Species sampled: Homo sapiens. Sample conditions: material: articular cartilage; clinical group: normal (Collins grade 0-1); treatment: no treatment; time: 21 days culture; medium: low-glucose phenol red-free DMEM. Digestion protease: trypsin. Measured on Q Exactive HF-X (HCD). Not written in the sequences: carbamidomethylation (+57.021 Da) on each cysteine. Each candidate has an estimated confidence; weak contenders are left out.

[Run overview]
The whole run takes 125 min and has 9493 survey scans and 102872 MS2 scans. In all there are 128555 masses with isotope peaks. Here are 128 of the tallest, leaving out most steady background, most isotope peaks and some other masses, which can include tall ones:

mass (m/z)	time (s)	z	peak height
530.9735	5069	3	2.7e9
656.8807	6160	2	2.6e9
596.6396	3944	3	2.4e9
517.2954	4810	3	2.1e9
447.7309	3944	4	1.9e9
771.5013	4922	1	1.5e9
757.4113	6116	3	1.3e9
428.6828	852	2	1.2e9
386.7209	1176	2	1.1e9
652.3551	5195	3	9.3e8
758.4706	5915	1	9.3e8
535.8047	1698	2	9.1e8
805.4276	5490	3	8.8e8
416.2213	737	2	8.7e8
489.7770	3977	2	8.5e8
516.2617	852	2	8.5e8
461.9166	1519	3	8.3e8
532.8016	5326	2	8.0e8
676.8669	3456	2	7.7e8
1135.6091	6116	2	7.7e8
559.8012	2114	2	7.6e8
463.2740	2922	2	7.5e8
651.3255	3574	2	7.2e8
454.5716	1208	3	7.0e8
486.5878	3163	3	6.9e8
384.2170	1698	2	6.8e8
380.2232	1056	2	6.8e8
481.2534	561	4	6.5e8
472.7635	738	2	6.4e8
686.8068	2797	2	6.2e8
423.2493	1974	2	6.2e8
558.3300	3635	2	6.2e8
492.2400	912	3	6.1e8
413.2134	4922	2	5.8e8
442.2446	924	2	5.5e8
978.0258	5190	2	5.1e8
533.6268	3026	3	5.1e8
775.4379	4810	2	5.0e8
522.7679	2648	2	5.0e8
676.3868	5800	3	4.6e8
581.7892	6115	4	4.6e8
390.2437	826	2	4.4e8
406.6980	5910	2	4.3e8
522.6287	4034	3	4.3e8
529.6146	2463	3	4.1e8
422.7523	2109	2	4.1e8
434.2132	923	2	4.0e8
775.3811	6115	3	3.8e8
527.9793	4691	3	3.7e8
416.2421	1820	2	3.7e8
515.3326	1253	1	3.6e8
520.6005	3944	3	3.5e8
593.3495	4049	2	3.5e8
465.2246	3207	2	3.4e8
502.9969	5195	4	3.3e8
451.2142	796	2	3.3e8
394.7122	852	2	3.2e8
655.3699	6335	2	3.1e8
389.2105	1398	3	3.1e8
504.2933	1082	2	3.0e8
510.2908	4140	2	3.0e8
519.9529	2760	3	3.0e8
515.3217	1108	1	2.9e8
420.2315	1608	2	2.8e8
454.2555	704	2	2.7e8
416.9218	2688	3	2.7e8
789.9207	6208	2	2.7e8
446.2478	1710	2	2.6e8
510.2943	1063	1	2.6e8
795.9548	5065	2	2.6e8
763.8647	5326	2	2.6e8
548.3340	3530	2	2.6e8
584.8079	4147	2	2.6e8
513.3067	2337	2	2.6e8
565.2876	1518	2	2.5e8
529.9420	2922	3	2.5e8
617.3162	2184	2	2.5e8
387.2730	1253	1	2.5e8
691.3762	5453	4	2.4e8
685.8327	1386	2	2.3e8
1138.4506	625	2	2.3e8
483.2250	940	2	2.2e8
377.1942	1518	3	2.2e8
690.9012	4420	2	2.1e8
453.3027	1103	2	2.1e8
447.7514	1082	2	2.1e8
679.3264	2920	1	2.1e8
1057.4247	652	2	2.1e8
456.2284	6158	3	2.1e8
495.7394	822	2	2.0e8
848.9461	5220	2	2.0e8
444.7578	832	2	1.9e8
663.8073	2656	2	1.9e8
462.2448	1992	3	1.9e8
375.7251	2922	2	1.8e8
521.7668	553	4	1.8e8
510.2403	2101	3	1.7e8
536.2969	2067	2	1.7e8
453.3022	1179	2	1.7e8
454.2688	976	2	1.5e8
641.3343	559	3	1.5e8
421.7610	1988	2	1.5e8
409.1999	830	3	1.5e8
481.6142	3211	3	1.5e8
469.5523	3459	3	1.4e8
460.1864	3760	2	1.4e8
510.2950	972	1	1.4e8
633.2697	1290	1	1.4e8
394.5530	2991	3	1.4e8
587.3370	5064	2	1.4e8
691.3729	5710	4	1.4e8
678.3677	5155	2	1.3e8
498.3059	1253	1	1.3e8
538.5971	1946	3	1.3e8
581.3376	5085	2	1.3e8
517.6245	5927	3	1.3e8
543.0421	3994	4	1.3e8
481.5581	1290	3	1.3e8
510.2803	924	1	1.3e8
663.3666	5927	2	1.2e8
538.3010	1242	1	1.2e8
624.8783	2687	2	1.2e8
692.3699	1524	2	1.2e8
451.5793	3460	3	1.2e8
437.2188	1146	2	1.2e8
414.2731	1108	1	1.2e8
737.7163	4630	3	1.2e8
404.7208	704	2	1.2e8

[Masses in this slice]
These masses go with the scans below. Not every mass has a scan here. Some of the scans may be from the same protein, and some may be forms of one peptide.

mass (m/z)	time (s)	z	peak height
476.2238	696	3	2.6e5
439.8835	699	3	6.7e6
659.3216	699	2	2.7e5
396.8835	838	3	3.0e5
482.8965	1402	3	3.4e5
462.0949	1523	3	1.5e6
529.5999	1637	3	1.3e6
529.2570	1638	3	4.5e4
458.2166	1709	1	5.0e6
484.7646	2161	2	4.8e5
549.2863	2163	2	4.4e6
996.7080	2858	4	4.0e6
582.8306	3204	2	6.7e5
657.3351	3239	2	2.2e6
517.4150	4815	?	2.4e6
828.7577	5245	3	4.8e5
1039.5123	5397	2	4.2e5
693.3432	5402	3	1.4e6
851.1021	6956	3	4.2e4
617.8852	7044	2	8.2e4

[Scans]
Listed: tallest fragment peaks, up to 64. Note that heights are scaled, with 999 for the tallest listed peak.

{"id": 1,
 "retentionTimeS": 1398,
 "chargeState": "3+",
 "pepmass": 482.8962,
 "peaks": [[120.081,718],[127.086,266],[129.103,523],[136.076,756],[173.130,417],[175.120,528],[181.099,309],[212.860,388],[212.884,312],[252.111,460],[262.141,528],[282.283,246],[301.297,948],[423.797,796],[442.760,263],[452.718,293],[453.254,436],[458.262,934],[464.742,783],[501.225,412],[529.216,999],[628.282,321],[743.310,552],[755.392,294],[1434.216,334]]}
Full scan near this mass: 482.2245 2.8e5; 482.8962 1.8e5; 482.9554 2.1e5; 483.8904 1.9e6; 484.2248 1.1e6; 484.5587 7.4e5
Best hit: NHGGYVDVM(+15.99)PVDK
Est. probability: 0.99
Protein: Cysteine-rich secretory protein LCCL domain-containing 1 (CRISPLD1, Q9H336)
Matched peaks: y1-H2O = 129.10; immonium Y = 136.08; b2 = 252.11; y2 = 262.14; y4 = 458.26; a5 = 501.23; b5 = 529.22; b6 = 628.28; b7 = 743.31; y7-CH4SO = 755.39

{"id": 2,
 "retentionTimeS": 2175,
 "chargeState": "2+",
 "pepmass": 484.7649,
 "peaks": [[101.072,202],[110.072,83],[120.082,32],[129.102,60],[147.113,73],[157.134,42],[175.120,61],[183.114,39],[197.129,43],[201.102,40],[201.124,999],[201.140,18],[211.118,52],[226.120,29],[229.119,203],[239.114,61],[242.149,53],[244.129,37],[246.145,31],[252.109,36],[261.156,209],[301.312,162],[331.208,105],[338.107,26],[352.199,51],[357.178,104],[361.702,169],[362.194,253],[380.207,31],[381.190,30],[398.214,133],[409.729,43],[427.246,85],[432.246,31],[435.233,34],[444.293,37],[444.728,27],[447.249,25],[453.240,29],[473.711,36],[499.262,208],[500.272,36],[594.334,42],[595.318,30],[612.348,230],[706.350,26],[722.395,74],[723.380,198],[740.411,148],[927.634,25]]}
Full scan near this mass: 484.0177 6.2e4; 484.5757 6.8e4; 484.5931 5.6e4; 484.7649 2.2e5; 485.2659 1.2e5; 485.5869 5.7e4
Best hit: DLQLTHNK
Est. probability: 0.99
Protein: Lumican (LUM, P51884)
Matched peaks: immonium Q = 101.07; immonium H = 110.07; y1-H2O = 129.10; y1 = 147.11; a2 = 201.12; int. TH-CO = 211.12; b2 = 229.12; int. TH = 239.11; int. LQ = 242.15; y2-NH3 = 244.13; int. HN = 252.11; y2 = 261.16; int. LTH = 352.20; b3 = 357.18; y6-H2O^2 = 361.70; y6-NH3^2 = 362.19; y3-H2O = 380.21; y3-NH3 = 381.19; y3 = 398.21; y7^2 = 427.25; b4-NH3 = 453.24; y4 = 499.26; y5-H2O = 594.33; y5-NH3 = 595.32; y5 = 612.35; y6-H2O = 722.40; y6-NH3 = 723.38; y6 = 740.41

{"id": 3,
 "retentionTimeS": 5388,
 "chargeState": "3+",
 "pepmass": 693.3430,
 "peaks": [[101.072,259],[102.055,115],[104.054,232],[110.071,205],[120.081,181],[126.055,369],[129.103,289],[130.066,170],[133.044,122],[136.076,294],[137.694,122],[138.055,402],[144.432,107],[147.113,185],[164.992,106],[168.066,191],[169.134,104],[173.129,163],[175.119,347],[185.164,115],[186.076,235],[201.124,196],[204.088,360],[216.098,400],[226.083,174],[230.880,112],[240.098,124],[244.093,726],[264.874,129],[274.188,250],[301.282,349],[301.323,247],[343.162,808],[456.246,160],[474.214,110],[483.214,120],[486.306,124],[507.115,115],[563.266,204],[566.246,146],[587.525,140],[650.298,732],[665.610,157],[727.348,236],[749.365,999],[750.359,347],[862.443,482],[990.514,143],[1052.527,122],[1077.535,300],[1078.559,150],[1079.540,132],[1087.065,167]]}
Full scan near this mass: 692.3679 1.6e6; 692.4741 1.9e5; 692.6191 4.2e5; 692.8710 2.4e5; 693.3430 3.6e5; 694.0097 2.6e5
Best hit: NEVISAQQMSQIVSCEVR
Est. probability: 0.99
Protein: Cysteine-rich secretory protein LCCL domain-containing 1 (CRISPLD1, Q9H336)
Matched peaks: immonium Q = 101.07; immonium E = 102.06; immonium M = 104.05; immonium C(cam) = 133.04; int. IS-CO = 173.13; y1 = 175.12; int. IS = 201.12; a2 = 216.10; b2-H2O = 226.08; b2 = 244.09; y2 = 274.19; b3 = 343.16; b4 = 456.25; y4 = 563.27; y5 = 650.30; y6 = 749.37; y7 = 862.44; y8 = 990.51; y9 = 1077.54

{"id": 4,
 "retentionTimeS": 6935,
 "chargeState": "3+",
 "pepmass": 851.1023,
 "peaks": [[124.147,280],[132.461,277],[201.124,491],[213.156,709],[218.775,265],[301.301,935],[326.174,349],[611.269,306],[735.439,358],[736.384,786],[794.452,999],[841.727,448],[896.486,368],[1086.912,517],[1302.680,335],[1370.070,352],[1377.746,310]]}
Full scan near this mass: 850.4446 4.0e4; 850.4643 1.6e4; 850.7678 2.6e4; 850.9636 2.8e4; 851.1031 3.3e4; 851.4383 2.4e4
Best hit: no peptide assigned

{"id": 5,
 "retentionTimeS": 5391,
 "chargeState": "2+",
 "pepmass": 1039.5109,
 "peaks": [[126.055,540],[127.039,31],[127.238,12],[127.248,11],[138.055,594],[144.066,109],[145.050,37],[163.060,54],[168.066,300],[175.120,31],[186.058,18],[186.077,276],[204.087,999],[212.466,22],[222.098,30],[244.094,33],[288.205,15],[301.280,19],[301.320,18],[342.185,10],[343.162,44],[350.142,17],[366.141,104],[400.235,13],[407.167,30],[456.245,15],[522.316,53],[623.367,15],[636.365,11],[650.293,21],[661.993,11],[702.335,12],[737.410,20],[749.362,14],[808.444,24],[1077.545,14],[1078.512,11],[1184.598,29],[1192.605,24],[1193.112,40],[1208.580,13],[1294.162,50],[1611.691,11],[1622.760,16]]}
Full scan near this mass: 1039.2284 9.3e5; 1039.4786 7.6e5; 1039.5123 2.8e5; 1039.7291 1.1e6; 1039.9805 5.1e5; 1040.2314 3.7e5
Same neutral mass as scan 3, in a different charge state and at about the same time. Shared peaks include scan 3's b2, b3, b4, y1, y5, y6 and y9.
Best hit: NEVISAQQMSQIVSCEVR
Est. probability: 0.90
Protein: Cysteine-rich secretory protein LCCL domain-containing 1 (CRISPLD1, Q9H336)
Matched peaks: y1 = 175.12; b2 = 244.09; b3 = 343.16; b4 = 456.25; y5 = 650.29; y6 = 749.36; y9 = 1077.55; y10 = 1208.58; y14 = 1622.76

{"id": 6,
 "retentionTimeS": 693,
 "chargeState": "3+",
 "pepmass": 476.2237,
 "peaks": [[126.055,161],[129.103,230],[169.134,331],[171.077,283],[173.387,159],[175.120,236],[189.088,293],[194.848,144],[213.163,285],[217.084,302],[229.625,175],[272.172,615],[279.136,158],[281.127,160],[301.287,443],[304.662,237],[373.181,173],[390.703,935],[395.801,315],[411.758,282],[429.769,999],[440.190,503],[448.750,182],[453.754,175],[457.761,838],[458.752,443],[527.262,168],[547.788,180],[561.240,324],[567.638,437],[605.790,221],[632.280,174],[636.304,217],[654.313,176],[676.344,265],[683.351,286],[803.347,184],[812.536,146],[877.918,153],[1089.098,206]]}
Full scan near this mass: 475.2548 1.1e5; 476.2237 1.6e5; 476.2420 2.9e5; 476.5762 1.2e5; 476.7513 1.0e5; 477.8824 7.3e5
Best hit: SERPGPGGGACEPR
Est. probability: 0.99
Protein: Cytokine receptor-like factor 1 (CRLF1, O75462)
Matched peaks: y1 = 175.12; a2 = 189.09; b2 = 217.08; y2 = 272.17; y4^2 = 281.13; b3 = 373.18; b5 = 527.26; y4 = 561.24; y12^2 = 605.79; y5 = 632.28; y8 = 803.35

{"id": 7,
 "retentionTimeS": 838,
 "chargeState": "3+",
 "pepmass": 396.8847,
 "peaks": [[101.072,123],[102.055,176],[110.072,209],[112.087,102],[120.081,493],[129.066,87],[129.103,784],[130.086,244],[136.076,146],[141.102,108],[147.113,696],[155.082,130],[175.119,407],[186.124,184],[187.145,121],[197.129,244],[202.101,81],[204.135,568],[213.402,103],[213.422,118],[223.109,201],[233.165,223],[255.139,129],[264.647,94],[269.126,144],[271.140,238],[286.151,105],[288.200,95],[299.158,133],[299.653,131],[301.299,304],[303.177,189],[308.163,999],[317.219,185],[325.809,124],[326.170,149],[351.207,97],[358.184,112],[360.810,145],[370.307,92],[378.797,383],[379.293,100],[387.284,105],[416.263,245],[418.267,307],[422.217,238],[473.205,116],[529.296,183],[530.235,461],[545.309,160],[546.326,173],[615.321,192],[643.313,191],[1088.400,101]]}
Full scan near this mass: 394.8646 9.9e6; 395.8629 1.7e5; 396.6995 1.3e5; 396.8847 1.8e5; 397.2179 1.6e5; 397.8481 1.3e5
Best hit: SNRN(+0.98)GIQTIGK
Est. probability: 0.98
Protein: Cysteine-rich secretory protein LCCL domain-containing 1 (CRISPLD1, Q9H336)
Matched peaks: immonium Q = 101.07; immonium R-NH3 = 112.09; y1-H2O = 129.10; y1-NH3 = 130.09; y1 = 147.11; y2-H2O = 186.12; y2 = 204.14; y3 = 317.22; b3 = 358.18; y4 = 418.27; y5-NH3 = 529.30; b5 = 530.24; y5 = 546.33; a6 = 615.32; b6 = 643.31

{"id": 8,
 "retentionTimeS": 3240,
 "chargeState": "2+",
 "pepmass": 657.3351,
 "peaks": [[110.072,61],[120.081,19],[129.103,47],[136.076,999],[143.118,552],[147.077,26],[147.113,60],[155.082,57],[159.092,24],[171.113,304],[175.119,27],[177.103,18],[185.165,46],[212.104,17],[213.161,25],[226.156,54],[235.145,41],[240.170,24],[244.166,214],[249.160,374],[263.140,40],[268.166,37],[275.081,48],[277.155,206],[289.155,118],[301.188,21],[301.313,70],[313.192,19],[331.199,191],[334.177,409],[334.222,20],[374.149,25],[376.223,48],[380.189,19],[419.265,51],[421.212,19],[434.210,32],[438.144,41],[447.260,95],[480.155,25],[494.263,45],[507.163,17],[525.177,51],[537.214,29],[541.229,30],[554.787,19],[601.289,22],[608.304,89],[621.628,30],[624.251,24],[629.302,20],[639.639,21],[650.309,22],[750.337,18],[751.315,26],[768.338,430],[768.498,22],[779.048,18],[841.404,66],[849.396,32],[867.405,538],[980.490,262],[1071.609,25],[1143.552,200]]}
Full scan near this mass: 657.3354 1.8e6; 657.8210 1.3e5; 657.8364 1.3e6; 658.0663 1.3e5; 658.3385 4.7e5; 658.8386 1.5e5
Best hit: AVYLVCNYSPK
Est. probability: 0.99
Protein: Cysteine-rich secretory protein LCCL domain-containing 1 (CRISPLD1, Q9H336)
Matched peaks: y1-H2O = 129.10; immonium Y = 136.08; a2 = 143.12; y1 = 147.11; b2 = 171.11; int. LV-CO = 185.17; int. LV = 213.16; y2-H2O = 226.16; int. VY-CO = 235.15; y2 = 244.17; int. YL-CO = 249.16; int. VY = 263.14; int. CN = 275.08; int. YL = 277.16; y3 = 331.20; b3 = 334.18; int. VCN = 374.15; int. VYL = 376.22; a4 = 419.27; y7^2 = 434.21; int. CNY = 438.14; b4 = 447.26; y4 = 494.26; int. CNYS = 525.18; int. VCNY = 537.21; y5 = 608.30; y6-NH3 = 751.32; y6 = 768.34; y7-H2O = 849.40; y7 = 867.41; y8 = 980.49; y9 = 1143.55

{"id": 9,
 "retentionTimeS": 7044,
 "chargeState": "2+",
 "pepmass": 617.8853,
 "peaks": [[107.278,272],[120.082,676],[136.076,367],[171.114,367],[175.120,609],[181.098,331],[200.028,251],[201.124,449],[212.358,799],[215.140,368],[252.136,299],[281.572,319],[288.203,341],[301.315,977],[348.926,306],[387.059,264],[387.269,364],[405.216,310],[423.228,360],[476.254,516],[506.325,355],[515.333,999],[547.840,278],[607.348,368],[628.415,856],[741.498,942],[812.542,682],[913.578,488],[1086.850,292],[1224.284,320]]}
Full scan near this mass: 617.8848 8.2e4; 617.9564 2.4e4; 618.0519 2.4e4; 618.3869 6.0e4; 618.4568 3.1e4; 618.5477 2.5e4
Best hit: (-17.03)-QLPTALLQVLR
Est. probability: 0.99
Protein: UPF0450 protein C17orf58 (C17orf58, Q2M2W7)
Matched peaks: y1 = 175.12; y2 = 288.20; y3 = 387.27; b4-H2O = 405.22; b4 = 423.23; b5-H2O = 476.25; y4 = 515.33; b6 = 607.35; y5 = 628.42; y6 = 741.50; y7 = 812.54; y8 = 913.58

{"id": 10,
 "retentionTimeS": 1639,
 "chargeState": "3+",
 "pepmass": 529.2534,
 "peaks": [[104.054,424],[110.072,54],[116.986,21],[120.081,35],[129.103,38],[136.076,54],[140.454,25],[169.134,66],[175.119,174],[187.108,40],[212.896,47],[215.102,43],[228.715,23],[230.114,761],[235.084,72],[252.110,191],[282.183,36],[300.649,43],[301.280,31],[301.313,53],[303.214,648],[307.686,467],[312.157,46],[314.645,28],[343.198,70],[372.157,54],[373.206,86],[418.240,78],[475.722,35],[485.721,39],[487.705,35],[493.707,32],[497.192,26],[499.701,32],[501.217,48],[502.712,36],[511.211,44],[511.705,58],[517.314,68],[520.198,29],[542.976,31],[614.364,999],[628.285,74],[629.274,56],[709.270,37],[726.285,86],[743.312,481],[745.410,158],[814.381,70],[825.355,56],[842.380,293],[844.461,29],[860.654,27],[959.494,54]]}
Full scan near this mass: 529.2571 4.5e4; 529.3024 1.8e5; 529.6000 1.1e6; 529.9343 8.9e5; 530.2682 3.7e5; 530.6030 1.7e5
Best hit: unidentified

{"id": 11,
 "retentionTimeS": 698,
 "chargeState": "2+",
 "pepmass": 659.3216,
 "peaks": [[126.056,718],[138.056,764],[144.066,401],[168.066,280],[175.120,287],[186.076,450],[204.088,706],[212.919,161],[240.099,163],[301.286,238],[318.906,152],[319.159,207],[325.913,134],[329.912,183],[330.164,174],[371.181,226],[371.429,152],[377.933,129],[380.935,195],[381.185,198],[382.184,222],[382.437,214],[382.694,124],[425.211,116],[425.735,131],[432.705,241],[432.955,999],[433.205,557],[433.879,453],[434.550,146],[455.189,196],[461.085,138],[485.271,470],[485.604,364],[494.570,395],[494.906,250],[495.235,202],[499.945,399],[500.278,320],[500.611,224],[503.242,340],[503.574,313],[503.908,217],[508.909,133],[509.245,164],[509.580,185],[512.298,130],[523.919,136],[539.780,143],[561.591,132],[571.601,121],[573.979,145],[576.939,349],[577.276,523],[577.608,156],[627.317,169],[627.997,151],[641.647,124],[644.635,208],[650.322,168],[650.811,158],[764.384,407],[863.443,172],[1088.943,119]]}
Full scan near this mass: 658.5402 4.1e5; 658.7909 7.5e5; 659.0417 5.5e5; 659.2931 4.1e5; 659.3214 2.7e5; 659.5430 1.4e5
Best hit: (-17.03)-QQSQVHDTHVR
Est. probability: 0.90
Protein: Cysteine-rich secretory protein LCCL domain-containing 1 (CRISPLD1, Q9H336)
Matched peaks: y1 = 175.12; b2 = 240.10; y6^2 = 382.69; b4 = 455.19; y4 = 512.30; y9^2 = 539.78; y5 = 627.32; prec-H2O^2 = 650.32; prec-NH3^2 = 650.81; y6 = 764.38; y7 = 863.44

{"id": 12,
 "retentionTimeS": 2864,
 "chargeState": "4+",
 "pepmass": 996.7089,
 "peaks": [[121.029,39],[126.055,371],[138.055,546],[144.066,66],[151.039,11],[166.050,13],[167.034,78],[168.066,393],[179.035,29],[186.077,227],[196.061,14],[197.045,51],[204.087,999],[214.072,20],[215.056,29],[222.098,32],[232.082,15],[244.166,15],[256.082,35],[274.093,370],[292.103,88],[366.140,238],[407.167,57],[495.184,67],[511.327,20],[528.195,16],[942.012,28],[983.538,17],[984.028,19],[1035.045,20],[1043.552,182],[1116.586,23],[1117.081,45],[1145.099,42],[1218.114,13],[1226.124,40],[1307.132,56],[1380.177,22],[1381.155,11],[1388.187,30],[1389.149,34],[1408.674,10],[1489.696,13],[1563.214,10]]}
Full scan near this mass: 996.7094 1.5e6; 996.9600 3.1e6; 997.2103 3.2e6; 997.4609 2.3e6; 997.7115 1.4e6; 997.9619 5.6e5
Best hit: none found

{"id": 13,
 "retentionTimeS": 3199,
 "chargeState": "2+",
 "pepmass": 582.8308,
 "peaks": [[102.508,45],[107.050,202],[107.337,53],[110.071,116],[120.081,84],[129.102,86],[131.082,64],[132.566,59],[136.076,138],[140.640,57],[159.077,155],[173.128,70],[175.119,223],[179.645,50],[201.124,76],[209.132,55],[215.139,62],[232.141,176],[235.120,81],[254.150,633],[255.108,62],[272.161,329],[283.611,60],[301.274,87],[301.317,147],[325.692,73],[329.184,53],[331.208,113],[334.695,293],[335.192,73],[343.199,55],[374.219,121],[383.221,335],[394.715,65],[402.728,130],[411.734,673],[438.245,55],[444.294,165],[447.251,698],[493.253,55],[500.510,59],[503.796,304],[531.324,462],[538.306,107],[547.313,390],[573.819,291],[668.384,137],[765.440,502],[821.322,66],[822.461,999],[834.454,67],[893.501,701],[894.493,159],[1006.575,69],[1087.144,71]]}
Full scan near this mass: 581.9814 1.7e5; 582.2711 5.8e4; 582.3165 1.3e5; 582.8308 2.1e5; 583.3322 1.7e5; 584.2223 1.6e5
Best hit: ASLAGPHSIVGR
Est. probability: 0.99
Protein: Extracellular superoxide dismutase [Cu-Zn] (SOD3, P08294)
Matched peaks: immonium H = 110.07; a2 = 131.08; b2 = 159.08; int. SL-CO = 173.13; y1 = 175.12; int. SL = 201.12; y2 = 232.14; int. PH = 235.12; b3-H2O = 254.15; b3 = 272.16; y6-H2O^2 = 325.69; int. SLAG = 329.18; y3 = 331.21; y6^2 = 334.70; b4 = 343.20; y7-H2O^2 = 374.22; y7^2 = 383.22; y8-H2O^2 = 402.73; y8^2 = 411.73; y9-H2O^2 = 438.25; y4 = 444.29; y9^2 = 447.25; y10^2 = 503.80; y5 = 531.32; y11-H2O^2 = 538.31; y11^2 = 547.31; prec-H2O^2 = 573.82; y6 = 668.38; y7 = 765.44; y8 = 822.46; b9 = 834.45; y9 = 893.50; y10 = 1006.58

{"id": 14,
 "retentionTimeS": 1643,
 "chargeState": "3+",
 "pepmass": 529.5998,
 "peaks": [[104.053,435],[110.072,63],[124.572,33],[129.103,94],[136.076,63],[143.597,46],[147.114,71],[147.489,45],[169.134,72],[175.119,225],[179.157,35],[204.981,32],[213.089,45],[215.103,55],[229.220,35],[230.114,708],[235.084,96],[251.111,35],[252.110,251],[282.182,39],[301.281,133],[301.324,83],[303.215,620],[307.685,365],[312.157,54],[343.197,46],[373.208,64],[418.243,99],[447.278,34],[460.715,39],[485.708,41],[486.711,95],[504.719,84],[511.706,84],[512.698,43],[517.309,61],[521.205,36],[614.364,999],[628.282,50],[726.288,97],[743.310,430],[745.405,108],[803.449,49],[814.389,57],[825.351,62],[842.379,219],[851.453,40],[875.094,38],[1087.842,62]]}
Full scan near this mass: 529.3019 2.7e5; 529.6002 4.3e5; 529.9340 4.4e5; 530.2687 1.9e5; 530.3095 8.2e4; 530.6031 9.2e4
Against scan 1, this peptide measures about 140.11 Da heavier. The peaks in common include scan 1's b2, b6 and b7.
Best hit: NHGGYVDVMPVDKR
Est. probability: 0.99
Protein: Cysteine-rich secretory protein LCCL domain-containing 1 (CRISPLD1, Q9H336)
Matched peaks: immonium M = 104.05; immonium H = 110.07; immonium Y = 136.08; y2-NH3^2 = 143.60; y1 = 175.12; int. VD = 215.10; b2-NH3 = 235.08; b2 = 252.11; y2 = 303.22; y5^2 = 307.69; int. PVD = 312.16; int. VDK = 343.20; y6^2 = 373.21; y3 = 418.24; y4 = 517.31; y5 = 614.36; b6 = 628.28; b7-NH3 = 726.29; b7 = 743.31; y6 = 745.41; a8 = 814.39; b8-NH3 = 825.35; b8 = 842.38

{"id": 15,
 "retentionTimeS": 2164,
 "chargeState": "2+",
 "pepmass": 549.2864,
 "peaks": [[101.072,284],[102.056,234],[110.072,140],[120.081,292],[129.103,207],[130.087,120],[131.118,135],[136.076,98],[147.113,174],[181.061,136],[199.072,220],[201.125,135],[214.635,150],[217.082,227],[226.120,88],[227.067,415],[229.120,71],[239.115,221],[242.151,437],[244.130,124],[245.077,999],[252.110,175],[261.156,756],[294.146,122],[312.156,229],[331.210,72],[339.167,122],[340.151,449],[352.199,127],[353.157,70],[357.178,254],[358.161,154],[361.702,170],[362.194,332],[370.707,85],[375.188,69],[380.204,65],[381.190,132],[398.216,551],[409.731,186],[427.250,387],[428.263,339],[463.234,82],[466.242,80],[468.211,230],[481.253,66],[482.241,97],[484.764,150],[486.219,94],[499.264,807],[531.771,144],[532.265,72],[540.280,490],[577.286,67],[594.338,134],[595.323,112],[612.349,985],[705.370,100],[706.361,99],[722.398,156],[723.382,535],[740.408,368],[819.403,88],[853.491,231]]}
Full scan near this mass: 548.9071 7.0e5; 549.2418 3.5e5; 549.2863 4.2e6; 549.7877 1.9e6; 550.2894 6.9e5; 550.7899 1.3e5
Against scan 2, the neutral mass is about 129.04 Da heavier. The two peak together, so the shorter may have broken off the longer in the ion source. Shared peaks include that scan's y1, y2, y3, y4, y5, y6 and y7^2. Shifted by that mass: that scan's b2 to 358.16 (b3 here), b3 to 486.22 (b4 here).
Best hit: EDLQLTHNK
Est. probability: 0.99
Protein: Lumican (LUM, P51884)
Matched peaks: immonium Q = 101.07; a1 = 102.06; immonium H = 110.07; y1-H2O = 129.10; y1-NH3 = 130.09; y1 = 147.11; int. DL-CO = 201.13; a2 = 217.08; b2-H2O = 227.07; int. DL = 229.12; int. TH = 239.12; int. LQ = 242.15; y2-NH3 = 244.13; b2 = 245.08; int. HN = 252.11; y2 = 261.16; b3-H2O = 340.15; int. LTH = 352.20; int. THN = 353.16; int. DLQ = 357.18; b3 = 358.16; y6-H2O^2 = 361.70; y6-NH3^2 = 362.19; y6^2 = 370.71; y3-H2O = 380.20; y3-NH3 = 381.19; y3 = 398.22; y7^2 = 427.25; int. LTHN = 466.24; b4-H2O = 468.21; y4-H2O = 481.25; y4-NH3 = 482.24; y8^2 = 484.76; b4 = 486.22; y4 = 499.26; prec-H2O^2 = 540.28; y5-H2O = 594.34; y5-NH3 = 595.32; y5 = 612.35; y6-H2O = 722.40; y6-NH3 = 723.38; y6 = 740.41; b7-H2O = 819.40; y7 = 853.49

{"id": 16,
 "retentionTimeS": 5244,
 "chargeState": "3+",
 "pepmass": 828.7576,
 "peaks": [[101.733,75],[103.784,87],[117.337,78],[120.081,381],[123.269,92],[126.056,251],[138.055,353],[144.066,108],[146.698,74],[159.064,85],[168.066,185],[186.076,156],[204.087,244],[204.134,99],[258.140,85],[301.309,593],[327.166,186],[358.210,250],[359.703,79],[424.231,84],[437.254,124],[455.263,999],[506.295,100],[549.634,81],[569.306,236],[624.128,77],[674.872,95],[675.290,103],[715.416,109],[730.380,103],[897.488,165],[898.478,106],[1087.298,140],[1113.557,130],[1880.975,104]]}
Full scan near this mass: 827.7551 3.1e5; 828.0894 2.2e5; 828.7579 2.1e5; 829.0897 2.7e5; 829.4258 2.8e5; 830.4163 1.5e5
Best hit: KTYIASFQN(+0.98)GIFSESLQNPPGGK
Est. probability: 0.85
Alternatives: other (0.15)
Protein: Cysteine-rich secretory protein LCCL domain-containing 1 (CRISPLD1, Q9H336)
Matched peaks: immonium F = 120.08; y2 = 204.13; y4 = 358.21; y5 = 455.26; b4 = 506.30; y6 = 569.31; y9 = 897.49; y11 = 1113.56

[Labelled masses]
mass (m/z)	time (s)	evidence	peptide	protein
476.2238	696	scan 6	SERPGPGGGACEPR	CRLF1
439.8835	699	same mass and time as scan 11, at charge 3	(-17.03)-QQSQVHDTHVR	CRISPLD1
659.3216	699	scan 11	(-17.03)-QQSQVHDTHVR	CRISPLD1
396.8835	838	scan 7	SNRN(+0.98)GIQTIGK	CRISPLD1
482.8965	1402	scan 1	NHGGYVDVM(+15.99)PVDK	CRISPLD1
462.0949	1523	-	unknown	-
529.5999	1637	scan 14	NHGGYVDVMPVDKR	CRISPLD1
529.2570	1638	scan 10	unknown	-
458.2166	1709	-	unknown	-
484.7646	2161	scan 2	DLQLTHNK	LUM
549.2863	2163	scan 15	EDLQLTHNK	LUM
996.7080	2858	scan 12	unknown	-
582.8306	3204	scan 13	ASLAGPHSIVGR	SOD3
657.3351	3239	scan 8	AVYLVCNYSPK	CRISPLD1
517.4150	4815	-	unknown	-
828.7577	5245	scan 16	KTYIASFQN(+0.98)GIFSESLQNPPGGK	CRISPLD1
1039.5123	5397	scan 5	NEVISAQQMSQIVSCEVR	CRISPLD1
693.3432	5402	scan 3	NEVISAQQMSQIVSCEVR	CRISPLD1
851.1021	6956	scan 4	unknown	-
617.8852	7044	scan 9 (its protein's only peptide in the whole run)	(-17.03)-QLPTALLQVLR	C17orf58 (rests on one peptide)

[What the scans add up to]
- Scans 1, 3, 5, 7, 8, 11, 14 and 16: 7 peptides of Cysteine-rich secretory protein LCCL domain-containing 1 (CRISPLD1, Q9H336). These scans cover residues 199-209, 262-272, 281-298, 367-377 and 456-492 of its 500 residues.
- Scans 2 and 15: 2 peptides of Lumican (LUM, P51884). These scans cover residues 140-148 of its 338 residues.